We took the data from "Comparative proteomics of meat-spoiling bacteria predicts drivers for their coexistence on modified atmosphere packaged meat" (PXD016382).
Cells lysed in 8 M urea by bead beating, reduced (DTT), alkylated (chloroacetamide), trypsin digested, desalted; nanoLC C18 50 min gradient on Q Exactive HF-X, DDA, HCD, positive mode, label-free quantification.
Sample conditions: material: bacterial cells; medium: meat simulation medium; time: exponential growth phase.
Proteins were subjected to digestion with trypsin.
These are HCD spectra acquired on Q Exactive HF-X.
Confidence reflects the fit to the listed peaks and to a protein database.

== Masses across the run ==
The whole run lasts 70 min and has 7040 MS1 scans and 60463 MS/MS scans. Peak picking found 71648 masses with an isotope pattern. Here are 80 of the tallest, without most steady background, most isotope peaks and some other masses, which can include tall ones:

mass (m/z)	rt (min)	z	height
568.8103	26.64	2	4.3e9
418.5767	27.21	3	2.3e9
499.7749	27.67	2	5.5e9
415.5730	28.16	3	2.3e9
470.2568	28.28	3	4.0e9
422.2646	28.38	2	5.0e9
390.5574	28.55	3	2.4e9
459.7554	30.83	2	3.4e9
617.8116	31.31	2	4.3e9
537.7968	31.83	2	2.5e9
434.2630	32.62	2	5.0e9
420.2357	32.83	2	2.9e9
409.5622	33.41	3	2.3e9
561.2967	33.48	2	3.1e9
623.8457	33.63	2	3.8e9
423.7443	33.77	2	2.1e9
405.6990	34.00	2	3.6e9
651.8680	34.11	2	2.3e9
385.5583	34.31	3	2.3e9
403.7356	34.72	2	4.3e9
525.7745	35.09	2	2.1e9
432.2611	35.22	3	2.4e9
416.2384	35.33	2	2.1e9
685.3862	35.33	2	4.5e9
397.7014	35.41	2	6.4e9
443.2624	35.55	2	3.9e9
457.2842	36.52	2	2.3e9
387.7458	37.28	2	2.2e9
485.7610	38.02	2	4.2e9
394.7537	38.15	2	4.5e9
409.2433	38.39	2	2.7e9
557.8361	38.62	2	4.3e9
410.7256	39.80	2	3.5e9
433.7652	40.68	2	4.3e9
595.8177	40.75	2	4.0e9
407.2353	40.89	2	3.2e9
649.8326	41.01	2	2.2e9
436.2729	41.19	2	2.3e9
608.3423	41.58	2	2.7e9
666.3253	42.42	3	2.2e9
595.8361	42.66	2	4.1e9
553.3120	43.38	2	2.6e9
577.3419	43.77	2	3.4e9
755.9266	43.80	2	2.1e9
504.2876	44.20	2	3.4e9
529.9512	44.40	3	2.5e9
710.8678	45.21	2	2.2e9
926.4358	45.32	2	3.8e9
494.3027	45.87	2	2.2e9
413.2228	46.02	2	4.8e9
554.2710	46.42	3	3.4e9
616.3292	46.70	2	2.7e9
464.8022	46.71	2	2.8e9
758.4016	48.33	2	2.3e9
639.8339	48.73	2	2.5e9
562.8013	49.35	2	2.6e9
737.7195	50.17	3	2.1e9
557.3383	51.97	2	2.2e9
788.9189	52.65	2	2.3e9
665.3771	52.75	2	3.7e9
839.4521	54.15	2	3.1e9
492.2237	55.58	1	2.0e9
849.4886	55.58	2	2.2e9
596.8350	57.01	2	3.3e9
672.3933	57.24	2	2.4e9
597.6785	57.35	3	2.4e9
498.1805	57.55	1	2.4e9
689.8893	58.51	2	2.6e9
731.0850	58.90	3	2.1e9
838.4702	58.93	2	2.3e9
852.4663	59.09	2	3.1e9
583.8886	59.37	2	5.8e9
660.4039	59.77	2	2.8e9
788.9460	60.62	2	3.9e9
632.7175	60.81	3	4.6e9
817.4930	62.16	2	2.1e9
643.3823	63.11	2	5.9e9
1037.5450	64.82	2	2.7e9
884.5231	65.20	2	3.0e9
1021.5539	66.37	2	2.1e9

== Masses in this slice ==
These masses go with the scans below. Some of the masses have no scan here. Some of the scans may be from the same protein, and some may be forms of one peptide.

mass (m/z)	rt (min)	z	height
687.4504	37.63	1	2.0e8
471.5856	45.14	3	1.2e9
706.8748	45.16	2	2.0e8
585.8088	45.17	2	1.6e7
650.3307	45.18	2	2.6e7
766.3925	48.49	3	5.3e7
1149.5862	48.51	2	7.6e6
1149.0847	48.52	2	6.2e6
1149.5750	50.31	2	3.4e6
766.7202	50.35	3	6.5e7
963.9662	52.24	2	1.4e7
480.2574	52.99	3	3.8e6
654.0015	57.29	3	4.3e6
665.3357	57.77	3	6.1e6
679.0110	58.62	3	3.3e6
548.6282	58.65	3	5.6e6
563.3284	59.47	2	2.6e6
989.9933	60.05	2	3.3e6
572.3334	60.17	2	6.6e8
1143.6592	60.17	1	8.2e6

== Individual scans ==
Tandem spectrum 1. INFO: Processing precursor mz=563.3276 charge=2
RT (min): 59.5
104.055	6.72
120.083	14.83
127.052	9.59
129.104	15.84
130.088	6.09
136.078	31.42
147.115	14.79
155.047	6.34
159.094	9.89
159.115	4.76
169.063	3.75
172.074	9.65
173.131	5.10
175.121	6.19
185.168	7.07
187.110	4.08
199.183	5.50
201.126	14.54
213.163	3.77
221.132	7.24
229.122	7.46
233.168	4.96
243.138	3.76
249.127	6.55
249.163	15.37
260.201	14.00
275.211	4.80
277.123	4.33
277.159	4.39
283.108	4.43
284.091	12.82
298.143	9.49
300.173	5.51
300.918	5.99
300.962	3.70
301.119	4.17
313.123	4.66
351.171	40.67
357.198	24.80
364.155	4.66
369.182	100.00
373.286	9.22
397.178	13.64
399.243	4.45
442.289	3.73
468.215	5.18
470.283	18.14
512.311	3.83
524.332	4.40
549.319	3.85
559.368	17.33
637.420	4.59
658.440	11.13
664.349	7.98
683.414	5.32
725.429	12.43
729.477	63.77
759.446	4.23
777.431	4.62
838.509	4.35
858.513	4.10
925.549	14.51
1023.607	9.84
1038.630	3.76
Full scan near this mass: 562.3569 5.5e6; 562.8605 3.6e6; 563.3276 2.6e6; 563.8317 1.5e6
Best match: AD(-h2o)DIAVWLLK (fair) or ADD(-h2o)IAVWLLK (speculative)
From: Formate acetyltransferase (pflB, A0A2X0QM41)
Assignments for the first candidate:
104.055	6.72 ?
120.083	14.83 ?
127.052	9.59 ?
129.104	15.84 y1-H2O
130.088	6.09 y1-NH3
136.078	31.42 ?
147.115	14.79 y1
155.047	6.34 ?
159.094	9.89 W immonium
159.115	4.76 ?
169.063	3.75 b2
172.074	9.65 ?
173.131	5.10 ?
175.121	6.19 ?
185.168	7.07 ?
187.110	4.08 ?
199.183	5.50 ?
201.126	14.54 ?
213.163	3.77 ?
221.132	7.24 ?
229.122	7.46 ?
233.168	4.96 ?
243.138	3.76 ?
249.127	6.55 ?
249.163	15.37 ?
260.201	14.00 y2
275.211	4.80 ?
277.123	4.33 ?
277.159	4.39 ?
283.108	4.43 ?
284.091	12.82 b3
298.143	9.49 ?
300.173	5.51 ?
300.918	5.99 ?
300.962	3.70 ?
301.119	4.17 ?
313.123	4.66 ?
351.171	40.67 ?
357.198	24.80 internal AVW
364.155	4.66 ?
369.182	100.00 a4
373.286	9.22 y3
397.178	13.64 b4
399.243	4.45 internal VWL
442.289	3.73 ?
468.215	5.18 b5
470.283	18.14 internal IAVW
512.311	3.83 ?
524.332	4.40 ?
549.319	3.85 ?
559.368	17.33 y4
637.420	4.59 ?
658.440	11.13 y5
664.349	7.98 ?
683.414	5.32 ?
725.429	12.43 ?
729.477	63.77 y6
759.446	4.23 ?
777.431	4.62 ?
838.509	4.35 ?
858.513	4.10 ?
925.549	14.51 ?
1023.607	9.84 ?
1038.630	3.76 ?

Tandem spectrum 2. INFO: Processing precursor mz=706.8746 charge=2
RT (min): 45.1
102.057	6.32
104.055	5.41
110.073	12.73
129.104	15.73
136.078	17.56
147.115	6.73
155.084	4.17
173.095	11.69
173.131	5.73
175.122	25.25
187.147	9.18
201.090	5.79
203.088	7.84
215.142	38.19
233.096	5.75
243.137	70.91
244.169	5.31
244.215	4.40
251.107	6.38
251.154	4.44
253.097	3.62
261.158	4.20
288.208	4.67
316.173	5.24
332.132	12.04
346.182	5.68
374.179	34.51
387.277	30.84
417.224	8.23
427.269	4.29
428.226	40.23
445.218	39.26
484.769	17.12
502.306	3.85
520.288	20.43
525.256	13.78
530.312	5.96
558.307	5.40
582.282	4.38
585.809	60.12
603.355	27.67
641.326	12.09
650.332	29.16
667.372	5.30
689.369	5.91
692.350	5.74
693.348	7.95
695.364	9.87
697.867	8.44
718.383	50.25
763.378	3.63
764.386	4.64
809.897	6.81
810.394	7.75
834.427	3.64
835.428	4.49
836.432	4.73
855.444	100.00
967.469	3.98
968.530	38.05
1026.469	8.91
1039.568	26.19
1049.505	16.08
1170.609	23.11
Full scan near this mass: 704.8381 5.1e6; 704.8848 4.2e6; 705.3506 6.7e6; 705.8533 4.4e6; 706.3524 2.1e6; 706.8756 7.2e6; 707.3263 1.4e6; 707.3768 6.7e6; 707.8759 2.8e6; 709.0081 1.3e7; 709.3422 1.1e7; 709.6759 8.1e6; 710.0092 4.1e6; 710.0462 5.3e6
Best match: IEMALHDTDVLR (firm)
From: Formate acetyltransferase (pflB, A0A2X0QM41)
Assignments:
102.057	6.32 E immonium
104.055	5.41 M immonium
110.073	12.73 H immonium
129.104	15.73 ?
136.078	17.56 ?
147.115	6.73 ?
155.084	4.17 ?
173.095	11.69 ?
173.131	5.73 ?
175.122	25.25 y1
187.147	9.18 ?
201.090	5.79 ?
203.088	7.84 internal MA
215.142	38.19 a2
233.096	5.75 ?
243.137	70.91 b2
244.169	5.31 ?
244.215	4.40 ?
251.107	6.38 ?
251.154	4.44 internal LH
253.097	3.62 internal HD
261.158	4.20 ?
288.208	4.67 y2
316.173	5.24 internal MAL
332.132	12.04 internal EMA
346.182	5.68 a3
374.179	34.51 b3
387.277	30.84 y3
417.224	8.23 a4
427.269	4.29 ?
428.226	40.23 y7^2
445.218	39.26 b4
484.769	17.12 y8^2
502.306	3.85 y4
520.288	20.43 y9^2
525.256	13.78 ?
530.312	5.96 a5
558.307	5.40 b5
582.282	4.38 ?
585.809	60.12 y10^2
603.355	27.67 y5
641.326	12.09 y11-H2O^2
650.332	29.16 y11^2
667.372	5.30 a6
689.369	5.91 ?
692.350	5.74 ?
693.348	7.95 ?
695.364	9.87 b6
697.867	8.44 parent-H2O^2
718.383	50.25 y6
763.378	3.63 ?
764.386	4.64 ?
809.897	6.81 ?
810.394	7.75 b7
834.427	3.64 ?
835.428	4.49 ?
836.432	4.73 ?
855.444	100.00 y7
967.469	3.98 ?
968.530	38.05 y8
1026.469	8.91 b9
1039.568	26.19 y9
1049.505	16.08 ?
1170.609	23.11 y10

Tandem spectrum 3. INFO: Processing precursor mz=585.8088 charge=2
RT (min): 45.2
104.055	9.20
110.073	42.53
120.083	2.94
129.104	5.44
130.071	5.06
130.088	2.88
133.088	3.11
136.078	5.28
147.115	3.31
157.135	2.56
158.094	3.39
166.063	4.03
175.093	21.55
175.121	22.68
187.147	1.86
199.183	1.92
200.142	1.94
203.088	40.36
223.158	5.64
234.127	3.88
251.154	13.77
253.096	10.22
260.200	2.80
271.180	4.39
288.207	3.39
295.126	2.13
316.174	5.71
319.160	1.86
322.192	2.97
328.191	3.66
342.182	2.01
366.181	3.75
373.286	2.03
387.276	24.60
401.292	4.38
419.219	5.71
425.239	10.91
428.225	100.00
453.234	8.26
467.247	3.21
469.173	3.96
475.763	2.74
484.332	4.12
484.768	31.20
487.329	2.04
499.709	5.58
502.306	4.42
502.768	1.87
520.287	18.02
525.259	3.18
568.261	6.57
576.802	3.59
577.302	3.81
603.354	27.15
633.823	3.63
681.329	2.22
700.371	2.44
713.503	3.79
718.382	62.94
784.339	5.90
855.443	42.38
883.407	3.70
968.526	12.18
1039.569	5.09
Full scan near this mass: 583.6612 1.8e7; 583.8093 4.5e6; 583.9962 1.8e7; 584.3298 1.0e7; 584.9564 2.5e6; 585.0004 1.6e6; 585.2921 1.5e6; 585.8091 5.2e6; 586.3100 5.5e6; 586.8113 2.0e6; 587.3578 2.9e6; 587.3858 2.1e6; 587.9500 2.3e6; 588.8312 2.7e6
Compared with scan 2, this peptide measures about 242.13 Da lighter. The two peak together, so the shorter may have broken off the longer in the ion source. The peaks in common include that scan's y5, y6, y7, y7^2, y8, y8^2, y9 and y9^2. Shifted by that mass: that scan's b4 to 203.088 (b2 here), b5 to 316.174 (b3 here), b6 to 453.234 (b4 here), b7 to 568.261 (b5 here), b9 to 784.339 (b7 here).
Best match: MALHDTDVLR (firm)
From: Formate acetyltransferase (pflB, A0A2X0QM41)
Assignments:
104.055	9.20 M immonium
110.073	42.53 H immonium
120.083	2.94 ?
129.104	5.44 ?
130.071	5.06 ?
130.088	2.88 ?
133.088	3.11 ?
136.078	5.28 ?
147.115	3.31 ?
157.135	2.56 ?
158.094	3.39 y1-NH3
166.063	4.03 ?
175.093	21.55 a2
175.121	22.68 y1
187.147	1.86 ?
199.183	1.92 ?
200.142	1.94 ?
203.088	40.36 b2
223.158	5.64 internal LH-CO
234.127	3.88 ?
251.154	13.77 internal LH
253.096	10.22 internal HD
260.200	2.80 ?
271.180	4.39 y2-NH3
288.207	3.39 y2
295.126	2.13 ?
316.174	5.71 b3
319.160	1.86 ?
322.192	2.97 internal ALH
328.191	3.66 internal DVL
342.182	2.01 ?
366.181	3.75 internal LHD
373.286	2.03 ?
387.276	24.60 y3
401.292	4.38 ?
419.219	5.71 y7-H2O^2
425.239	10.91 a4
428.225	100.00 y7^2
453.234	8.26 b4
467.247	3.21 ?
469.173	3.96 internal HDTD
475.763	2.74 y8-H2O^2
484.332	4.12 ?
484.768	31.20 y8^2
487.329	2.04 ?
499.709	5.58 ?
502.306	4.42 y4
502.768	1.87 ?
520.287	18.02 y9^2
525.259	3.18 ?
568.261	6.57 b5
576.802	3.59 parent-H2O^2
577.302	3.81 parent-H2O^2 M+1
603.354	27.15 y5
633.823	3.63 ?
681.329	2.22 ?
700.371	2.44 y6-H2O
713.503	3.79 ?
718.382	62.94 y6
784.339	5.90 b7
855.443	42.38 y7
883.407	3.70 b8
968.526	12.18 y8
1039.569	5.09 y9

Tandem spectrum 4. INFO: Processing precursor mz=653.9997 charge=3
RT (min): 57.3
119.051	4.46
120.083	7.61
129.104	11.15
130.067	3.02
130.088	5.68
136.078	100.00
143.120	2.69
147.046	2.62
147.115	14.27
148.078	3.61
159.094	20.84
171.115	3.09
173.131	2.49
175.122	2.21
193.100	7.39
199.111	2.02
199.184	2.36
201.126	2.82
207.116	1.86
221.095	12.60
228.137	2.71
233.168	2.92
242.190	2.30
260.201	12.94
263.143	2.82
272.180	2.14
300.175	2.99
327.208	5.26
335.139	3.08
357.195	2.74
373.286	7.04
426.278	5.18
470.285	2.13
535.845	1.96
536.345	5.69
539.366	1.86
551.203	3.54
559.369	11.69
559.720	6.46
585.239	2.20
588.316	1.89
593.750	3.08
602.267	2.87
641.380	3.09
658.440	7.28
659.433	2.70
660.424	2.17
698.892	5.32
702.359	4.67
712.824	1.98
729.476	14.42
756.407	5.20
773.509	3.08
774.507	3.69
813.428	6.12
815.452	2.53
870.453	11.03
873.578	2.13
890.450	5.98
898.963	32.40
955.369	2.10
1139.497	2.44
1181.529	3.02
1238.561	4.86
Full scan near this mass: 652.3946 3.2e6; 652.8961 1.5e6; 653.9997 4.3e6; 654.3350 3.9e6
Best match: YGNNDDRADD(-h2o)IAVWLLK (tentative) or YGNNDDRAD(-h2o)DIAVWLLK (tentative) or YGNNDD(-h2o)RADDIAVWLLK (speculative)
From: Formate acetyltransferase (pflB, A0A2X0QM41)
Assignments for the first candidate:
119.051	4.46 ?
120.083	7.61 ?
129.104	11.15 y1-H2O
130.067	3.02 ?
130.088	5.68 y1-NH3
136.078	100.00 Y immonium
143.120	2.69 internal AV-CO
147.046	2.62 ?
147.115	14.27 y1
148.078	3.61 ?
159.094	20.84 W immonium
171.115	3.09 internal AV
173.131	2.49 ?
175.122	2.21 ?
193.100	7.39 a2
199.111	2.02 ?
199.184	2.36 ?
201.126	2.82 ?
207.116	1.86 ?
221.095	12.60 b2
228.137	2.71 ?
233.168	2.92 ?
242.190	2.30 y2-H2O
260.201	12.94 y2
263.143	2.82 ?
272.180	2.14 internal WL-CO
300.175	2.99 internal WL
327.208	5.26 ?
335.139	3.08 b3
357.195	2.74 internal AVW
373.286	7.04 y3
426.278	5.18 ?
470.285	2.13 internal IAVW
535.845	1.96 ?
536.345	5.69 ?
539.366	1.86 ?
551.203	3.54 b10-NH3^2
559.369	11.69 y4
559.720	6.46 b10^2
585.239	2.20 ?
588.316	1.89 ?
593.750	3.08 ?
602.267	2.87 ?
641.380	3.09 y11^2
658.440	7.28 y5
659.433	2.70 ?
660.424	2.17 ?
698.892	5.32 y12^2
702.359	4.67 ?
712.824	1.98 ?
729.476	14.42 y6
756.407	5.20 y13^2
773.509	3.08 ?
774.507	3.69 ?
813.428	6.12 y14^2
815.452	2.53 ?
870.453	11.03 y15^2
873.578	2.13 ?
890.450	5.98 y16-NH3^2
898.963	32.40 y16^2
955.369	2.10 ?
1139.497	2.44 ?
1181.529	3.02 ?
1238.561	4.86 ?

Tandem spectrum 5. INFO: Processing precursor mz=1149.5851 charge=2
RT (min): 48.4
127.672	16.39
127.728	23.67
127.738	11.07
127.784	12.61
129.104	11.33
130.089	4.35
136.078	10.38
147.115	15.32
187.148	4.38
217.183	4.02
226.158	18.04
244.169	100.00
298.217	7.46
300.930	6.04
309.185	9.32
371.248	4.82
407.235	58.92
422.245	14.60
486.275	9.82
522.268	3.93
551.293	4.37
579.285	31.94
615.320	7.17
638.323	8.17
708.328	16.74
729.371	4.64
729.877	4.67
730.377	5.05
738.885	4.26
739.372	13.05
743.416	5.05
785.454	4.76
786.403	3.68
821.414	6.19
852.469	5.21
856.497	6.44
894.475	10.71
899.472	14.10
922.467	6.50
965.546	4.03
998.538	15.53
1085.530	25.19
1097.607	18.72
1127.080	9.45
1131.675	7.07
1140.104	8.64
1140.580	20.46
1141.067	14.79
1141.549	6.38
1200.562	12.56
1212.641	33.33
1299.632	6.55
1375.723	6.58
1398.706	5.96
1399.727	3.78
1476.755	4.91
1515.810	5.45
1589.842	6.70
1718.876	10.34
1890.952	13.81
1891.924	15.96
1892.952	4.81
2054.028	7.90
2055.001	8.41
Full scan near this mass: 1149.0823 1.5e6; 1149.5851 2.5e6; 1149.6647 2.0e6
Best match: TIRDENGIVVDYTIEGDYPK as its M+1 isotope (firm)
From: Formate acetyltransferase (pflB, A0A2X0QM41)
Assignments:
127.672	16.39 ?
127.728	23.67 ?
127.738	11.07 ?
127.784	12.61 ?
129.104	11.33 y1-H2O
130.089	4.35 y1-NH3
136.078	10.38 Y immonium
147.115	15.32 y1
187.148	4.38 a2
217.183	4.02 ?
226.158	18.04 y2-H2O
244.169	100.00 y2
298.217	7.46 ?
300.930	6.04 ?
309.185	9.32 ?
371.248	4.82 b3
407.235	58.92 y3
422.245	14.60 ?
486.275	9.82 b4
522.268	3.93 y4
551.293	4.37 ?
579.285	31.94 y5
615.320	7.17 b5
638.323	8.17 ?
708.328	16.74 y6
729.371	4.64 b6
729.877	4.67 b13-H2O^2
730.377	5.05 b13-H2O^2 M+1
738.885	4.26 b13^2
739.372	13.05 ?
743.416	5.05 ?
785.454	4.76 ?
786.403	3.68 ?
821.414	6.19 y7
852.469	5.21 ?
856.497	6.44 ?
894.475	10.71 ?
899.472	14.10 b8
922.467	6.50 y8
965.546	4.03 ?
998.538	15.53 b9
1085.530	25.19 y9
1097.607	18.72 b10
1127.080	9.45 ?
1131.675	7.07 ?
1140.104	8.64 ?
1140.580	20.46 parent-NH3^2
1141.067	14.79 ?
1141.549	6.38 ?
1200.562	12.56 y10
1212.641	33.33 b11
1299.632	6.55 y11
1375.723	6.58 ?
1398.706	5.96 y12
1399.727	3.78 ?
1476.755	4.91 b13
1515.810	5.45 ?
1589.842	6.70 b14
1718.876	10.34 b15
1890.952	13.81 b17
1891.924	15.96 ?
1892.952	4.81 ?
2054.028	7.90 ?
2055.001	8.41 ?

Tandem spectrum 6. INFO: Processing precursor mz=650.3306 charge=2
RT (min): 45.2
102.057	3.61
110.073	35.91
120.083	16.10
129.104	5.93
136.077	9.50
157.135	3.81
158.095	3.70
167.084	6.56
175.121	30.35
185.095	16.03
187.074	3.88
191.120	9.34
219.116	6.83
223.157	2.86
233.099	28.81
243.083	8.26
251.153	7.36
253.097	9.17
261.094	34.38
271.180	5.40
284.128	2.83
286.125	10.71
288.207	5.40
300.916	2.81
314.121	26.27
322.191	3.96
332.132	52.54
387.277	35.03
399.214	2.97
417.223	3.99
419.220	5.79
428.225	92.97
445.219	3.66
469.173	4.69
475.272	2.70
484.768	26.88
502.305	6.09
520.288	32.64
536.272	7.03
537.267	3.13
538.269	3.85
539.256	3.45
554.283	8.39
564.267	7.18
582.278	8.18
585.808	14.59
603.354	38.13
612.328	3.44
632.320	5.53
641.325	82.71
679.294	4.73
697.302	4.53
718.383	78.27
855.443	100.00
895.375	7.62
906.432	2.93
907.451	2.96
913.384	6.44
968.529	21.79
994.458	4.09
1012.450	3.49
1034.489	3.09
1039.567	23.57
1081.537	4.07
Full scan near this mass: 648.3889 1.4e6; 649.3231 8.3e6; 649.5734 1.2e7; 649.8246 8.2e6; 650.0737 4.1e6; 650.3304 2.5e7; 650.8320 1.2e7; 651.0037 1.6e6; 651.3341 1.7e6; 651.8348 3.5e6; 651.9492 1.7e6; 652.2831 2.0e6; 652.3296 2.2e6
Compared with scan 2, the neutral mass is about 113.09 Da lighter. The two peak together, so the shorter may have broken off the longer in the ion source. Recurring here: that scan's y6, y7, y7^2, y8, y8^2, y9, y9^2 and y10^2. Moved by the same mass: scan 2's b3 to 261.094 (b2 here), b4 to 332.132 (b3 here), b5 to 445.219 (b4 here), b6 to 582.278 (b5 here), b7 to 697.302 (b6 here).
Best match: EMALHDTDVLR (firm)
From: Formate acetyltransferase (pflB, A0A2X0QM41)
Assignments:
102.057	3.61 a1
110.073	35.91 H immonium
120.083	16.10 ?
129.104	5.93 ?
136.077	9.50 ?
157.135	3.81 ?
158.095	3.70 y1-NH3
167.084	6.56 ?
175.121	30.35 y1
185.095	16.03 ?
187.074	3.88 ?
191.120	9.34 ?
219.116	6.83 ?
223.157	2.86 internal LH-CO
233.099	28.81 a2
243.083	8.26 b2-H2O
251.153	7.36 internal LH
253.097	9.17 internal HD
261.094	34.38 b2
271.180	5.40 y2-NH3
284.128	2.83 ?
286.125	10.71 ?
288.207	5.40 y2
300.916	2.81 ?
314.121	26.27 b3-H2O
322.191	3.96 internal ALH
332.132	52.54 b3
387.277	35.03 y3
399.214	2.97 ?
417.223	3.99 a4
419.220	5.79 y7-H2O^2
428.225	92.97 y7^2
445.219	3.66 b4
469.173	4.69 internal HDTD
475.272	2.70 ?
484.768	26.88 y8^2
502.305	6.09 y4
520.288	32.64 y9^2
536.272	7.03 ?
537.267	3.13 ?
538.269	3.85 ?
539.256	3.45 ?
554.283	8.39 a5
564.267	7.18 b5-H2O
582.278	8.18 b5
585.808	14.59 y10^2
603.354	38.13 y5
612.328	3.44 ?
632.320	5.53 ?
641.325	82.71 parent-H2O^2
679.294	4.73 b6-H2O
697.302	4.53 b6
718.383	78.27 y6
855.443	100.00 y7
895.375	7.62 b8-H2O
906.432	2.93 ?
907.451	2.96 ?
913.384	6.44 b8
968.529	21.79 y8
994.458	4.09 ?
1012.450	3.49 b9
1034.489	3.09 ?
1039.567	23.57 y9
1081.537	4.07 ?

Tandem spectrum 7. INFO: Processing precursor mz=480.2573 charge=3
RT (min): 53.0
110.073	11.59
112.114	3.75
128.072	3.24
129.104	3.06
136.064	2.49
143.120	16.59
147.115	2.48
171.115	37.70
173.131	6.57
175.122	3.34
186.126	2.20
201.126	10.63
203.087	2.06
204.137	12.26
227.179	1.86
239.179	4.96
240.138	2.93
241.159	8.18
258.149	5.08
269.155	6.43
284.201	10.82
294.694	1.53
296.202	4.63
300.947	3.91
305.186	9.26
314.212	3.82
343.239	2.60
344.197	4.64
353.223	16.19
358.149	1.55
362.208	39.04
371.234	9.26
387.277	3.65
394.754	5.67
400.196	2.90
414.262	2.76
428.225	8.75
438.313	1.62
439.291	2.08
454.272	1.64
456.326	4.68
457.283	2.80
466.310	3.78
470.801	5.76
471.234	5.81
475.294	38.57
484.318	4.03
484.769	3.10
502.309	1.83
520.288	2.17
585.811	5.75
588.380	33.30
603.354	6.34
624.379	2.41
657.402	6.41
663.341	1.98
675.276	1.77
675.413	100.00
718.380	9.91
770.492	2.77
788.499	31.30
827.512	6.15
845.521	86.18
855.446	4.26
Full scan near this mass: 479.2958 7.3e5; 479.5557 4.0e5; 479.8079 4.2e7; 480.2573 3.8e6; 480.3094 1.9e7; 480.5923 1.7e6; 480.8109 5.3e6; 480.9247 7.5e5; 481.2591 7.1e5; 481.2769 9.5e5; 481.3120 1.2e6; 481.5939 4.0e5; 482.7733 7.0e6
Best match: (+26)-IEMALHDTDVLR (speculative)
From: Formate acetyltransferase (pflB, A0A2X0QM41), if the peptide is right
Assignments:
110.073	11.59 H immonium
112.114	3.75 a1
128.072	3.24 ?
129.104	3.06 ?
136.064	2.49 ?
143.120	16.59 ?
147.115	2.48 ?
171.115	37.70 ?
173.131	6.57 ?
175.122	3.34 y1
186.126	2.20 ?
201.126	10.63 ?
203.087	2.06 ?
204.137	12.26 ?
227.179	1.86 ?
239.179	4.96 ?
240.138	2.93 ?
241.159	8.18 a2
258.149	5.08 ?
269.155	6.43 b2
284.201	10.82 ?
294.694	1.53 ?
296.202	4.63 ?
300.947	3.91 ?
305.186	9.26 ?
314.212	3.82 ?
343.239	2.60 ?
344.197	4.64 ?
353.223	16.19 ?
358.149	1.55 ?
362.208	39.04 ?
371.234	9.26 ?
387.277	3.65 y3
394.754	5.67 ?
400.196	2.90 b3
414.262	2.76 ?
428.225	8.75 y7^2
438.313	1.62 ?
439.291	2.08 ?
454.272	1.64 ?
456.326	4.68 ?
457.283	2.80 ?
466.310	3.78 ?
470.801	5.76 ?
471.234	5.81 b4
475.294	38.57 ?
484.318	4.03 ?
484.769	3.10 y8^2
502.309	1.83 y4
520.288	2.17 y9^2
585.811	5.75 y10^2
588.380	33.30 ?
603.354	6.34 y5
624.379	2.41 ?
657.402	6.41 ?
663.341	1.98 ?
675.276	1.77 ?
675.413	100.00 ?
718.380	9.91 y6
770.492	2.77 ?
788.499	31.30 ?
827.512	6.15 ?
845.521	86.18 ?
855.446	4.26 y7

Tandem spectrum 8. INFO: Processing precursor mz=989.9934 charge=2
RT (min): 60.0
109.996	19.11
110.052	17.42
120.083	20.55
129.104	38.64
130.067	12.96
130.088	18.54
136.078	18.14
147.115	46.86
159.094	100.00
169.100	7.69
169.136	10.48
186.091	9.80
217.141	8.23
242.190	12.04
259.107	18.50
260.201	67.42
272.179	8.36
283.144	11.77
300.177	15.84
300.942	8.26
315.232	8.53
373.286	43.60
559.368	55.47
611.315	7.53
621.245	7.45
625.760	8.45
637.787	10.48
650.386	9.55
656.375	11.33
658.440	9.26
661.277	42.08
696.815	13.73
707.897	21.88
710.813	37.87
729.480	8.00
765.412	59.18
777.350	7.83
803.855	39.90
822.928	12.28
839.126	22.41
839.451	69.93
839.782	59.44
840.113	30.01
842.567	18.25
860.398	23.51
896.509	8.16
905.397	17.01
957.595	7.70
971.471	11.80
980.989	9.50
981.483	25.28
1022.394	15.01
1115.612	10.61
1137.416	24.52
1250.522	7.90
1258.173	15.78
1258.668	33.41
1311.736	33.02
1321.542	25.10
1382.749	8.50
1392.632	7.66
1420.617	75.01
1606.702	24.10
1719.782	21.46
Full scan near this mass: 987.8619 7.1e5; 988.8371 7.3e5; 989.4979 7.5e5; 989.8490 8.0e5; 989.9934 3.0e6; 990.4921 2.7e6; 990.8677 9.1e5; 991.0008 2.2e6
Best match: YGNN(deam)DDRADDIAVWLLK (firm)
From: Formate acetyltransferase (pflB, A0A2X0QM41)
Assignments:
109.996	19.11 ?
110.052	17.42 ?
120.083	20.55 ?
129.104	38.64 y1-H2O
130.067	12.96 ?
130.088	18.54 y1-NH3
136.078	18.14 Y immonium
147.115	46.86 y1
159.094	100.00 W immonium
169.100	7.69 ?
169.136	10.48 ?
186.091	9.80 ?
217.141	8.23 ?
242.190	12.04 y2-H2O
259.107	18.50 ?
260.201	67.42 y2
272.179	8.36 internal WL-CO
283.144	11.77 ?
300.177	15.84 internal WL
300.942	8.26 ?
315.232	8.53 ?
373.286	43.60 y3
559.368	55.47 y4
611.315	7.53 ?
621.245	7.45 ?
625.760	8.45 b11^2
637.787	10.48 ?
650.386	9.55 y11^2
656.375	11.33 ?
658.440	9.26 y5
661.277	42.08 b12^2
696.815	13.73 ?
707.897	21.88 y12^2
710.813	37.87 b13^2
729.480	8.00 y6
765.412	59.18 y13^2
777.350	7.83 ?
803.855	39.90 b14^2
822.928	12.28 y14^2
839.126	22.41 ?
839.451	69.93 ?
839.782	59.44 ?
840.113	30.01 ?
842.567	18.25 y7
860.398	23.51 b15^2
896.509	8.16 ?
905.397	17.01 ?
957.595	7.70 y8
971.471	11.80 ?
980.989	9.50 parent-H2O^2
981.483	25.28 parent-NH3^2
1022.394	15.01 b9
1115.612	10.61 ?
1137.416	24.52 b10
1250.522	7.90 b11
1258.173	15.78 ?
1258.668	33.41 ?
1311.736	33.02 ?
1321.542	25.10 b12
1382.749	8.50 ?
1392.632	7.66 ?
1420.617	75.01 b13
1606.702	24.10 b14
1719.782	21.46 b15

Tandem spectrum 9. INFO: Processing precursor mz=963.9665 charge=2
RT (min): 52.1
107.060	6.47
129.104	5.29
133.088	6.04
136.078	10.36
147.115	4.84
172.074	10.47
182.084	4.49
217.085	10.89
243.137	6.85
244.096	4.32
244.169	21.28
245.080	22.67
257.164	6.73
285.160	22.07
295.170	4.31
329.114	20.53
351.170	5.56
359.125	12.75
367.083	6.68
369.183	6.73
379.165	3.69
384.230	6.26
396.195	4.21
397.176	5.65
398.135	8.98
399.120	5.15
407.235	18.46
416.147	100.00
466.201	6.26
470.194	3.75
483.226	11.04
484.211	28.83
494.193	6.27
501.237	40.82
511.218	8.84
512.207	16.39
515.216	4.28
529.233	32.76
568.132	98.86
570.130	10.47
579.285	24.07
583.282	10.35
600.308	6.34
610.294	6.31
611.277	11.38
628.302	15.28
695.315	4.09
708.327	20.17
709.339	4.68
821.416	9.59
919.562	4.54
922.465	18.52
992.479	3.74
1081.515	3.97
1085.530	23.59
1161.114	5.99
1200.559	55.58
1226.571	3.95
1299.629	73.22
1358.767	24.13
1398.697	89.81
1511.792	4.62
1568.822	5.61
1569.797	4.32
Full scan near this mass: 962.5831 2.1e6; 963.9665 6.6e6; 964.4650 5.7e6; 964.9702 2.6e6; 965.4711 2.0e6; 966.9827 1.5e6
Best match: DENGIVVDYTIEGDYPK (firm)
From: Formate acetyltransferase (pflB, A0A2X0QM41)
Assignments:
107.060	6.47 ?
129.104	5.29 y1-H2O
133.088	6.04 ?
136.078	10.36 Y immonium
147.115	4.84 y1
172.074	10.47 internal NG
182.084	4.49 ?
217.085	10.89 a2
243.137	6.85 internal IE
244.096	4.32 internal EN
244.169	21.28 y2
245.080	22.67 b2
257.164	6.73 ?
285.160	22.07 internal NGI
295.170	4.31 ?
329.114	20.53 ?
351.170	5.56 ?
359.125	12.75 b3
367.083	6.68 ?
369.183	6.73 ?
379.165	3.69 ?
384.230	6.26 internal NGIV
396.195	4.21 ?
397.176	5.65 ?
398.135	8.98 b4-H2O
399.120	5.15 b4-NH3
407.235	18.46 y3
416.147	100.00 b4
466.201	6.26 ?
470.194	3.75 ?
483.226	11.04 ?
484.211	28.83 ?
494.193	6.27 ?
501.237	40.82 a5
511.218	8.84 b5-H2O
512.207	16.39 b5-NH3
515.216	4.28 ?
529.233	32.76 b5
568.132	98.86 ?
570.130	10.47 ?
579.285	24.07 y5
583.282	10.35 ?
600.308	6.34 a6
610.294	6.31 b6-H2O
611.277	11.38 b6-NH3
628.302	15.28 b6
695.315	4.09 ?
708.327	20.17 y6
709.339	4.68 ?
821.416	9.59 y7
919.562	4.54 ?
922.465	18.52 y8
992.479	3.74 ?
1081.515	3.97 ?
1085.530	23.59 y9
1161.114	5.99 ?
1200.559	55.58 y10
1226.571	3.95 ?
1299.629	73.22 y11
1358.767	24.13 ?
1398.697	89.81 y12
1511.792	4.62 y13
1568.822	5.61 ?
1569.797	4.32 ?

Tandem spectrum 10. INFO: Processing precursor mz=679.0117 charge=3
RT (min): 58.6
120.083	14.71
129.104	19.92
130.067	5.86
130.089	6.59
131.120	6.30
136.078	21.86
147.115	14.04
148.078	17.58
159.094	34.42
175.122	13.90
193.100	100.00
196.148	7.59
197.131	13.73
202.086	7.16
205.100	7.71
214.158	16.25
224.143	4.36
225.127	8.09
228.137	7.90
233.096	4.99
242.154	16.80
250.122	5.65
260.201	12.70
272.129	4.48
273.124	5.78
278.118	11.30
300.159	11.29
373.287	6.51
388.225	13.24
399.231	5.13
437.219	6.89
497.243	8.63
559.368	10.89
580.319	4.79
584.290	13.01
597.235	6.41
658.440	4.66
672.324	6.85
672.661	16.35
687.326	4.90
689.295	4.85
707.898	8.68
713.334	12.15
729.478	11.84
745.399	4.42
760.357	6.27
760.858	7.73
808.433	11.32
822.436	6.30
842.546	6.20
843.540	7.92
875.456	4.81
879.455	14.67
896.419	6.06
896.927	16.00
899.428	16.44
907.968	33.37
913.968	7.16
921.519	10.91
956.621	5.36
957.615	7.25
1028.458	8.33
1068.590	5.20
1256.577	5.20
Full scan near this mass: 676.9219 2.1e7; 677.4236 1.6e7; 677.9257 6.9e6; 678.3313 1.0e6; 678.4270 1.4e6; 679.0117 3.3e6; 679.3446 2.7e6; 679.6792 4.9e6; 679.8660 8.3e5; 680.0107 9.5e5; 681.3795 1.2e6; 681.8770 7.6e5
Compared with scan 8, this peptide measures about 56.04 Da heavier. Recurring here: that scan's y1, y2, y3, y4, y5, y6 and y12^2. Shifted by that mass, divided by the ion's charge: that scan's b12^2 to 689.295.
Best match: (cam)-YGNNDDRADDIAVWLLK (good)
From: Formate acetyltransferase (pflB, A0A2X0QM41)
Assignments:
120.083	14.71 ?
129.104	19.92 y1-H2O
130.067	5.86 ?
130.089	6.59 y1-NH3
131.120	6.30 ?
136.078	21.86 Y immonium
147.115	14.04 y1
148.078	17.58 ?
159.094	34.42 W immonium
175.122	13.90 ?
193.100	100.00 a1
196.148	7.59 ?
197.131	13.73 ?
202.086	7.16 ?
205.100	7.71 ?
214.158	16.25 ?
224.143	4.36 ?
225.127	8.09 ?
228.137	7.90 ?
233.096	4.99 ?
242.154	16.80 ?
250.122	5.65 a2
260.201	12.70 y2
272.129	4.48 ?
273.124	5.78 ?
278.118	11.30 b2
300.159	11.29 internal DIA
373.287	6.51 y3
388.225	13.24 ?
399.231	5.13 internal DIAV
437.219	6.89 ?
497.243	8.63 ?
559.368	10.89 y4
580.319	4.79 ?
584.290	13.01 ?
597.235	6.41 b10^2
658.440	4.66 y5
672.324	6.85 ?
672.661	16.35 ?
687.326	4.90 ?
689.295	4.85 b12^2
707.898	8.68 y12^2
713.334	12.15 ?
729.478	11.84 y6
745.399	4.42 ?
760.357	6.27 ?
760.858	7.73 ?
808.433	11.32 ?
822.436	6.30 y14^2
842.546	6.20 ?
843.540	7.92 ?
875.456	4.81 ?
879.455	14.67 y15^2
896.419	6.06 ?
896.927	16.00 ?
899.428	16.44 ?
907.968	33.37 y16^2
913.968	7.16 ?
921.519	10.91 ?
956.621	5.36 ?
957.615	7.25 ?
1028.458	8.33 ?
1068.590	5.20 ?
1256.577	5.20 ?

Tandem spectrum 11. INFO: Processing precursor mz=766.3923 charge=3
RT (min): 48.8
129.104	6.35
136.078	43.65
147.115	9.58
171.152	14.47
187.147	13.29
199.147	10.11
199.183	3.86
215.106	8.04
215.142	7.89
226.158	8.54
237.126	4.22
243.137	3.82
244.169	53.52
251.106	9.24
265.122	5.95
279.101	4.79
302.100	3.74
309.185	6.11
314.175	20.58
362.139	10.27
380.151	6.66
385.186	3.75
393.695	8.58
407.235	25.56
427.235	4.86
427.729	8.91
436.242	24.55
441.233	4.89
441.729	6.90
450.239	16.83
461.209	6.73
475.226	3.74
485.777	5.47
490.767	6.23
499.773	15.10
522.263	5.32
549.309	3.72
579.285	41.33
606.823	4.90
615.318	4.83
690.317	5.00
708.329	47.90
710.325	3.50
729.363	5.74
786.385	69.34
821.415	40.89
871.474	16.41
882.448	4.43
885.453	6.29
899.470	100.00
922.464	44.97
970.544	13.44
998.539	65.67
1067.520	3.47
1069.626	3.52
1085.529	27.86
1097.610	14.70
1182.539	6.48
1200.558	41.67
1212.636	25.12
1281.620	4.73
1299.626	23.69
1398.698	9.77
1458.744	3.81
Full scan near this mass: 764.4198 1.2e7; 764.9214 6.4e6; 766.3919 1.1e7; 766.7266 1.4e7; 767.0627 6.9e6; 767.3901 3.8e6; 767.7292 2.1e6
Relative to scan 9, the neutral mass is about 370.24 Da heavier. Shared peaks include that scan's y5, y6, y7, y8, y9, y10, y11 and y12. Shifted by that mass: scan 9's b2 to 615.318 (b5 here), b3 to 729.363 (b6 here), b4 to 786.385 (b7 here), b5 to 899.470 (b8 here), b6 to 998.539 (b9 here).
Best match: TIRDENGIVVDYTIEGDYPK (firm)
From: Formate acetyltransferase (pflB, A0A2X0QM41)
Assignments:
129.104	6.35 y1-H2O
136.078	43.65 Y immonium
147.115	9.58 y1
171.152	14.47 internal VV-CO
187.147	13.29 a2
199.147	10.11 internal VV
199.183	3.86 ?
215.106	8.04 internal VD
215.142	7.89 b2
226.158	8.54 y2-H2O
237.126	4.22 internal YT-CO
243.137	3.82 internal IE
244.169	53.52 y2
251.106	9.24 internal DY-CO
265.122	5.95 internal YT
279.101	4.79 internal DY
302.100	3.74 internal EGD
309.185	6.11 ?
314.175	20.58 internal VVD
362.139	10.27 internal DYT-H2O
380.151	6.66 internal DYT
385.186	3.75 b7-NH3^2
393.695	8.58 b7^2
407.235	25.56 y3
427.235	4.86 ?
427.729	8.91 ?
436.242	24.55 ?
441.233	4.89 b8-H2O^2
441.729	6.90 b8-NH3^2
450.239	16.83 b8^2
461.209	6.73 ?
475.226	3.74 ?
485.777	5.47 ?
490.767	6.23 b9-H2O^2
499.773	15.10 b9^2
522.263	5.32 y4
549.309	3.72 b10^2
579.285	41.33 y5
606.823	4.90 b11^2
615.318	4.83 b5
690.317	5.00 y6-H2O
708.329	47.90 y6
710.325	3.50 ?
729.363	5.74 b6
786.385	69.34 b7
821.415	40.89 y7
871.474	16.41 a8
882.448	4.43 b8-NH3
885.453	6.29 ?
899.470	100.00 b8
922.464	44.97 y8
970.544	13.44 a9
998.539	65.67 b9
1067.520	3.47 y9-H2O
1069.626	3.52 ?
1085.529	27.86 y9
1097.610	14.70 b10
1182.539	6.48 y10-H2O
1200.558	41.67 y10
1212.636	25.12 b11
1281.620	4.73 y11-H2O
1299.626	23.69 y11
1398.698	9.77 y12
1458.744	3.81 b13-H2O

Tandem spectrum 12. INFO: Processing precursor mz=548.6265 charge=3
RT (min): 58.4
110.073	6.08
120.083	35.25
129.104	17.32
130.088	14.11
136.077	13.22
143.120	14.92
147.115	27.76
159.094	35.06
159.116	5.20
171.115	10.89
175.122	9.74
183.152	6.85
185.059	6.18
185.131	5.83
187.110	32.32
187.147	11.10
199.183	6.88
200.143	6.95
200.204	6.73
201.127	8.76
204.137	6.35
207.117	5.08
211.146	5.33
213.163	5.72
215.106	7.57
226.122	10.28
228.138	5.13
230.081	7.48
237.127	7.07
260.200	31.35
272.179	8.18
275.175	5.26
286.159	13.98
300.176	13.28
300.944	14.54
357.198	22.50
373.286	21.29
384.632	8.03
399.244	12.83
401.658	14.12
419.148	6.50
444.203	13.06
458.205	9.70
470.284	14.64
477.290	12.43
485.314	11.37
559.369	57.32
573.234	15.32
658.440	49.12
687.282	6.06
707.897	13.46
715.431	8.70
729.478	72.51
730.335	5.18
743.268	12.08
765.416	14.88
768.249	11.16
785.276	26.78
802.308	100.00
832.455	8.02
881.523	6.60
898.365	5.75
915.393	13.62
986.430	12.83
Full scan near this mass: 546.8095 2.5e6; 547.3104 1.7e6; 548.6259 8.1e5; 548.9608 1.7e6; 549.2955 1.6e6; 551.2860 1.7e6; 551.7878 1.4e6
Compared with scan 10, the neutral mass is about 391.16 Da lighter. The two peak together, so the shorter may have broken off the longer in the ion source. Shared peaks include that scan's y1, y2, y3, y4, y5, y6 and y12^2. Moved by the same mass, divided by the ion's charge: that scan's b10^2 to 401.658 (b7^2 here).
Best match: NDDRADDIAVWLLK (firm)
From: Formate acetyltransferase (pflB, A0A2X0QM41)
Assignments:
110.073	6.08 ?
120.083	35.25 ?
129.104	17.32 y1-H2O
130.088	14.11 y1-NH3
136.077	13.22 ?
143.120	14.92 internal AV-CO
147.115	27.76 y1
159.094	35.06 W immonium
159.116	5.20 ?
171.115	10.89 internal AV
175.122	9.74 ?
183.152	6.85 ?
185.059	6.18 ?
185.131	5.83 internal IA
187.110	32.32 ?
187.147	11.10 y3^2
199.183	6.88 ?
200.143	6.95 ?
200.204	6.73 ?
201.127	8.76 ?
204.137	6.35 ?
207.117	5.08 ?
211.146	5.33 ?
213.163	5.72 ?
215.106	7.57 ?
226.122	10.28 ?
228.138	5.13 ?
230.081	7.48 b2
237.127	7.07 ?
260.200	31.35 y2
272.179	8.18 internal WL-CO
275.175	5.26 ?
286.159	13.98 internal VW
300.176	13.28 internal WL
300.944	14.54 ?
357.198	22.50 internal AVW
373.286	21.29 y3
384.632	8.03 ?
399.244	12.83 internal VWL
401.658	14.12 b7^2
419.148	6.50 ?
444.203	13.06 ?
458.205	9.70 b8^2
470.284	14.64 internal IAVW
477.290	12.43 ?
485.314	11.37 ?
559.369	57.32 y4
573.234	15.32 ?
658.440	49.12 y5
687.282	6.06 b6
707.897	13.46 y12^2
715.431	8.70 ?
729.478	72.51 y6
730.335	5.18 ?
743.268	12.08 ?
765.416	14.88 y13^2
768.249	11.16 ?
785.276	26.78 b7-NH3
802.308	100.00 b7
832.455	8.02 ?
881.523	6.60 ?
898.365	5.75 b8-NH3
915.393	13.62 b8
986.430	12.83 b9

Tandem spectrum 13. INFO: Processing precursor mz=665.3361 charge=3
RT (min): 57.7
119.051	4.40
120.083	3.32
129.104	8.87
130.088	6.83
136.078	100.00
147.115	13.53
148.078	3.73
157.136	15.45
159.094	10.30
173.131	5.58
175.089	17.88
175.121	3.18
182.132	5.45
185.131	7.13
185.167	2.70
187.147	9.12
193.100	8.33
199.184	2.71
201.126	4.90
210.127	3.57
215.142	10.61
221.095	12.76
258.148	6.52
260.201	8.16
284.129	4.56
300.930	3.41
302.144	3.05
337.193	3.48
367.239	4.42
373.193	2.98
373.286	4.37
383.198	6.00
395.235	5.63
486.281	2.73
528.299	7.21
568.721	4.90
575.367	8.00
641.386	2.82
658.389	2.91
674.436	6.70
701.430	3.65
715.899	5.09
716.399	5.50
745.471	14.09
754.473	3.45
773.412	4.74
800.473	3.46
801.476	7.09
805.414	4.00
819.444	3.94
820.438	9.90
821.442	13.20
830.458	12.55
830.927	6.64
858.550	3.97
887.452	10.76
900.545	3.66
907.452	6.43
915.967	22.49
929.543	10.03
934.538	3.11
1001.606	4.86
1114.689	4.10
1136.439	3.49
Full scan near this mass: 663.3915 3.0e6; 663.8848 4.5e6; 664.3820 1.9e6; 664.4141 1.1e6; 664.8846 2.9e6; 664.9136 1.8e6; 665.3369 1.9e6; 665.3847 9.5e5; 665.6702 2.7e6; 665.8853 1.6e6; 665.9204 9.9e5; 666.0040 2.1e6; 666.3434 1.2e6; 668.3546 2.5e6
Relative to scan 10, the neutral mass is about 41.03 Da lighter. The peaks in common include scan 10's y1, y2 and y3. Shifted by that mass, divided by the ion's charge: that scan's y16^2 to 887.452 (y15^2 here).
Best match: YGNNDDRADDIAVW(ox)LLK (good)
From: Formate acetyltransferase (pflB, A0A2X0QM41)
Assignments:
119.051	4.40 ?
120.083	3.32 ?
129.104	8.87 y1-H2O
130.088	6.83 y1-NH3
136.078	100.00 Y immonium
147.115	13.53 y1
148.078	3.73 ?
157.136	15.45 internal IA-CO
159.094	10.30 W immonium
173.131	5.58 ?
175.089	17.88 ?
175.121	3.18 ?
182.132	5.45 ?
185.131	7.13 internal IA
185.167	2.70 ?
187.147	9.12 y3^2
193.100	8.33 a2
199.184	2.71 ?
201.126	4.90 ?
210.127	3.57 ?
215.142	10.61 ?
221.095	12.76 b2
258.148	6.52 ?
260.201	8.16 y2
284.129	4.56 ?
300.930	3.41 ?
302.144	3.05 ?
337.193	3.48 ?
367.239	4.42 ?
373.193	2.98 internal AVW(ox)
373.286	4.37 y3
383.198	6.00 ?
395.235	5.63 ?
486.281	2.73 internal IAVW(ox)
528.299	7.21 ?
568.721	4.90 b10^2
575.367	8.00 y4
641.386	2.82 ?
658.389	2.91 y11^2
674.436	6.70 y5
701.430	3.65 ?
715.899	5.09 y12^2
716.399	5.50 y12^2 M+1
745.471	14.09 y6
754.473	3.45 ?
773.412	4.74 y13^2
800.473	3.46 ?
801.476	7.09 ?
805.414	4.00 ?
819.444	3.94 ?
820.438	9.90 ?
821.442	13.20 ?
830.458	12.55 ?
830.927	6.64 ?
858.550	3.97 y7
887.452	10.76 y15^2
900.545	3.66 ?
907.452	6.43 y16-NH3^2
915.967	22.49 y16^2
929.543	10.03 ?
934.538	3.11 ?
1001.606	4.86 ?
1114.689	4.10 ?
1136.439	3.49 b10

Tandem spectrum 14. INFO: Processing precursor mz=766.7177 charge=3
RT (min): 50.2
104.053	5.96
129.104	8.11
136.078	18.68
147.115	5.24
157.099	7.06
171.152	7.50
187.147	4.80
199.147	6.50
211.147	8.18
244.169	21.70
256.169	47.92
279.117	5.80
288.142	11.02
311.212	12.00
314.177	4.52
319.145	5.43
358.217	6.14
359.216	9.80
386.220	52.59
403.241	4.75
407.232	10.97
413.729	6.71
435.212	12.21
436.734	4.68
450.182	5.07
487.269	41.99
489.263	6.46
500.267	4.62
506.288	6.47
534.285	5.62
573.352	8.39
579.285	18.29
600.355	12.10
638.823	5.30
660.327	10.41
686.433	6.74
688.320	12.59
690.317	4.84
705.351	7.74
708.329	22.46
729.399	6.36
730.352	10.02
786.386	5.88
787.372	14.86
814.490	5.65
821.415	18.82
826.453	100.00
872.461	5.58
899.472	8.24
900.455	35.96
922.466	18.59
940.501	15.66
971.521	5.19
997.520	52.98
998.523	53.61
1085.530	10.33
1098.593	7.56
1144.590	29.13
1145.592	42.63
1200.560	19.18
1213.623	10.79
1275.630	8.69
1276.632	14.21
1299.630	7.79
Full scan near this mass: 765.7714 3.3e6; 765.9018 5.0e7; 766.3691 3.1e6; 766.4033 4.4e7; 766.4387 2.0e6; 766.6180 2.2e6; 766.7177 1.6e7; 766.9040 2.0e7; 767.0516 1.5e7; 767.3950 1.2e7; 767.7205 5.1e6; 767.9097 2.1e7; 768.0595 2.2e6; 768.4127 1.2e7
Compared with scan 11, this peptide measures about 0.98 Da heavier. The peaks in common include that scan's y3, y5, y6, y7, y8, y9, y10 and y11. Shifted by that mass, divided by the ion's charge: that scan's b6 to 730.352, b7 to 787.372, b8 to 900.455, b9^2 to 500.267, b10 to 1098.593.
Best match: TIRDEN(deam)GIVVDYTIEGDYPK (good)
From: Formate acetyltransferase (pflB, A0A2X0QM41)
Assignments:
104.053	5.96 ?
129.104	8.11 y1-H2O
136.078	18.68 Y immonium
147.115	5.24 y1
157.099	7.06 ?
171.152	7.50 ?
187.147	4.80 a2
199.147	6.50 ?
211.147	8.18 ?
244.169	21.70 y2
256.169	47.92 ?
279.117	5.80 ?
288.142	11.02 ?
311.212	12.00 ?
314.177	4.52 internal VVD
319.145	5.43 ?
358.217	6.14 ?
359.216	9.80 ?
386.220	52.59 ?
403.241	4.75 ?
407.232	10.97 y3
413.729	6.71 ?
435.212	12.21 ?
436.734	4.68 ?
450.182	5.07 ?
487.269	41.99 ?
489.263	6.46 ?
500.267	4.62 b9^2
506.288	6.47 ?
534.285	5.62 ?
573.352	8.39 ?
579.285	18.29 y5
600.355	12.10 ?
638.823	5.30 ?
660.327	10.41 ?
686.433	6.74 ?
688.320	12.59 ?
690.317	4.84 y6-H2O
705.351	7.74 ?
708.329	22.46 y6
729.399	6.36 ?
730.352	10.02 b6
786.386	5.88 ?
787.372	14.86 b7
814.490	5.65 ?
821.415	18.82 y7
826.453	100.00 ?
872.461	5.58 a8
899.472	8.24 ?
900.455	35.96 b8
922.466	18.59 y8
940.501	15.66 ?
971.521	5.19 ?
997.520	52.98 ?
998.523	53.61 ?
1085.530	10.33 y9
1098.593	7.56 b10
1144.590	29.13 ?
1145.592	42.63 ?
1200.560	19.18 y10
1213.623	10.79 b11
1275.630	8.69 ?
1276.632	14.21 ?
1299.630	7.79 y11

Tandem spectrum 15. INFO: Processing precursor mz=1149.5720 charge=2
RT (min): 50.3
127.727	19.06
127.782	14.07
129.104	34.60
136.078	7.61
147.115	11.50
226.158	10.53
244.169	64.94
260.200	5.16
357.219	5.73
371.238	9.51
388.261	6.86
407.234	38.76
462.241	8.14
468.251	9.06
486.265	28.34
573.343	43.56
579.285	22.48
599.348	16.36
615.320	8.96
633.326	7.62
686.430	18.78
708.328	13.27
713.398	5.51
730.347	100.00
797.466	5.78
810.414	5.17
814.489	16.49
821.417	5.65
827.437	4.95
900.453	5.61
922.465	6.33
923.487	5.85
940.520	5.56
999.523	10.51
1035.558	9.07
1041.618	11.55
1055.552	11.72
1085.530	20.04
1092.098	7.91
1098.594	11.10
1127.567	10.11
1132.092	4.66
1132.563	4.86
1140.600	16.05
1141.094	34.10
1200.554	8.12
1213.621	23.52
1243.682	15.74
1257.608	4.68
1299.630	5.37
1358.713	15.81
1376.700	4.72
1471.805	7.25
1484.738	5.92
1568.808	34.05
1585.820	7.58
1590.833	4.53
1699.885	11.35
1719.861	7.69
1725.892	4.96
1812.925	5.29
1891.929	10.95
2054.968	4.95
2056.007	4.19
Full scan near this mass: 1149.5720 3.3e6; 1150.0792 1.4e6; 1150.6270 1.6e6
Same neutral mass as scan 14, in a different charge state and at about the same time. Shared peaks include that scan's y3, y5, y6, y7, y8, y9, y10 and y11.
Best match: TIRDEN(deam)GIVVDYTIEGDYPK (firm)
From: Formate acetyltransferase (pflB, A0A2X0QM41)
Assignments:
127.727	19.06 ?
127.782	14.07 ?
129.104	34.60 y1-H2O
136.078	7.61 Y immonium
147.115	11.50 y1
226.158	10.53 y2-H2O
244.169	64.94 y2
260.200	5.16 ?
357.219	5.73 ?
371.238	9.51 ?
388.261	6.86 ?
407.234	38.76 y3
462.241	8.14 ?
468.251	9.06 ?
486.265	28.34 ?
573.343	43.56 ?
579.285	22.48 y5
599.348	16.36 ?
615.320	8.96 b5
633.326	7.62 ?
686.430	18.78 ?
708.328	13.27 y6
713.398	5.51 ?
730.347	100.00 b6
797.466	5.78 ?
810.414	5.17 ?
814.489	16.49 ?
821.417	5.65 y7
827.437	4.95 ?
900.453	5.61 b8
922.465	6.33 y8
923.487	5.85 ?
940.520	5.56 ?
999.523	10.51 b9
1035.558	9.07 ?
1041.618	11.55 ?
1055.552	11.72 ?
1085.530	20.04 y9
1092.098	7.91 ?
1098.594	11.10 b10
1127.567	10.11 ?
1132.092	4.66 ?
1132.563	4.86 ?
1140.600	16.05 ?
1141.094	34.10 ?
1200.554	8.12 y10
1213.621	23.52 b11
1243.682	15.74 ?
1257.608	4.68 ?
1299.630	5.37 y11
1358.713	15.81 ?
1376.700	4.72 b12
1471.805	7.25 ?
1484.738	5.92 ?
1568.808	34.05 y14
1585.820	7.58 ?
1590.833	4.53 b14
1699.885	11.35 ?
1719.861	7.69 b15
1725.892	4.96 ?
1812.925	5.29 ?
1891.929	10.95 b17
2054.968	4.95 b18
2056.007	4.19 ?

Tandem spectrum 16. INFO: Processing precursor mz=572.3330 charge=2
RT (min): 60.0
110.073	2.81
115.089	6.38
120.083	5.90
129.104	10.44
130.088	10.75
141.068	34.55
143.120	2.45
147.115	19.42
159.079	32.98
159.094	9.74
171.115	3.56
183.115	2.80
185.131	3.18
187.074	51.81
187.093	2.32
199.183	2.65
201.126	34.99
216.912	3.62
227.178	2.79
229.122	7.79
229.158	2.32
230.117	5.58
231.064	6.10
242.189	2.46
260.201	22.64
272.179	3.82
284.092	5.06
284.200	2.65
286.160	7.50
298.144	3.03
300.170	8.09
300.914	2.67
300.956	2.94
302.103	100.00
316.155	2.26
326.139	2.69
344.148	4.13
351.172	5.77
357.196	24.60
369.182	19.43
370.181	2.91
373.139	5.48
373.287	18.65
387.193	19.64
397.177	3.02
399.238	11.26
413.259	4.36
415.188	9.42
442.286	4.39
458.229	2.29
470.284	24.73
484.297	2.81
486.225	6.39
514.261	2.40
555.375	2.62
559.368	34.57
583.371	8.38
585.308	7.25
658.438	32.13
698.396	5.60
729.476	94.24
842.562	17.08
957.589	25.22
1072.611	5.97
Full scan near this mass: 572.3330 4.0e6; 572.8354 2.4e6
Against scan 12, the neutral mass is about 500.21 Da lighter. The peaks in common include that scan's y1, y2, y3, y4, y5 and y6. Moved by the same mass: scan 12's b6 to 187.074 (b2 here), b7 to 302.103 (b3 here), b8 to 415.188 (b4 here), b9 to 486.225 (b5 here).
Best match: ADDIAVWLLK (firm)
From: Formate acetyltransferase (pflB, A0A2X0QM41)
Assignments:
110.073	2.81 ?
115.089	6.38 ?
120.083	5.90 ?
129.104	10.44 y1-H2O
130.088	10.75 y1-NH3
141.068	34.55 ?
143.120	2.45 internal AV-CO
147.115	19.42 y1
159.079	32.98 a2
159.094	9.74 W immonium
171.115	3.56 internal AV
183.115	2.80 ?
185.131	3.18 internal IA
187.074	51.81 b2
187.093	2.32 ?
199.183	2.65 internal LL-CO
201.126	34.99 internal DI-CO
216.912	3.62 ?
227.178	2.79 internal LL
229.122	7.79 internal DI
229.158	2.32 ?
230.117	5.58 ?
231.064	6.10 internal DD
242.189	2.46 y2-H2O
260.201	22.64 y2
272.179	3.82 ?
284.092	5.06 b3-H2O
284.200	2.65 internal IAV
286.160	7.50 internal VW
298.144	3.03 ?
300.170	8.09 ?
300.914	2.67 ?
300.956	2.94 ?
302.103	100.00 b3
316.155	2.26 ?
326.139	2.69 ?
344.148	4.13 internal DDI
351.172	5.77 ?
357.196	24.60 internal AVW
369.182	19.43 ?
370.181	2.91 ?
373.139	5.48 ?
373.287	18.65 y3
387.193	19.64 a4
397.177	3.02 b4-H2O
399.238	11.26 ?
413.259	4.36 internal WLL
415.188	9.42 b4
442.286	4.39 ?
458.229	2.29 a5
470.284	24.73 internal IAVW
484.297	2.81 ?
486.225	6.39 b5
514.261	2.40 ?
555.375	2.62 ?
559.368	34.57 y4
583.371	8.38 ?
585.308	7.25 ?
658.438	32.13 y5
698.396	5.60 ?
729.476	94.24 y6
842.562	17.08 y7
957.589	25.22 y8
1072.611	5.97 y9

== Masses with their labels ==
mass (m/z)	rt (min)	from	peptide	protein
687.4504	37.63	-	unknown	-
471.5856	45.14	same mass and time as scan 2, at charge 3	IEMALHDTDVLR	pflB
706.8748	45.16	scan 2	IEMALHDTDVLR	pflB
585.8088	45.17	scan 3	MALHDTDVLR	pflB
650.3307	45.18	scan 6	EMALHDTDVLR	pflB
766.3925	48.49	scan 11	TIRDENGIVVDYTIEGDYPK	pflB
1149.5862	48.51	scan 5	TIRDENGIVVDYTIEGDYPK as its M+1 isotope	pflB
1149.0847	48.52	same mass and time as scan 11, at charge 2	TIRDENGIVVDYTIEGDYPK	pflB
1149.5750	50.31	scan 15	TIRDEN(deam)GIVVDYTIEGDYPK	pflB
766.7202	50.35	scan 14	TIRDEN(deam)GIVVDYTIEGDYPK	pflB
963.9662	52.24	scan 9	DENGIVVDYTIEGDYPK	pflB
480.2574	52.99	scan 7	(+26)-IEMALHDTDVLR (only a guess)	pflB, if the peptide is right
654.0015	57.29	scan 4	YGNNDDRADD(-h2o)IAVWLLK (site uncertain)	pflB
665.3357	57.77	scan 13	YGNNDDRADDIAVW(ox)LLK	pflB
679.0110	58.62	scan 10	(cam)-YGNNDDRADDIAVWLLK	pflB
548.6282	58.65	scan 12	NDDRADDIAVWLLK	pflB
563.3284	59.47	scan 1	AD(-h2o)DIAVWLLK (site uncertain)	pflB
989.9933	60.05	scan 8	YGNN(deam)DDRADDIAVWLLK	pflB
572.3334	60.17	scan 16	ADDIAVWLLK	pflB
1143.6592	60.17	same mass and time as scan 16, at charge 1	ADDIAVWLLK	pflB

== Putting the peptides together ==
- Scans 1, 2, 3, 4, 5, 6, 8, 9, 10, 11, 12, 13, 14, 15 and 16: 8 peptides of Formate acetyltransferase (pflB, A0A2X0QM41). These scans cover residues 510-521 and 547-583 of its 755 residues. Scan 7 may belong here too.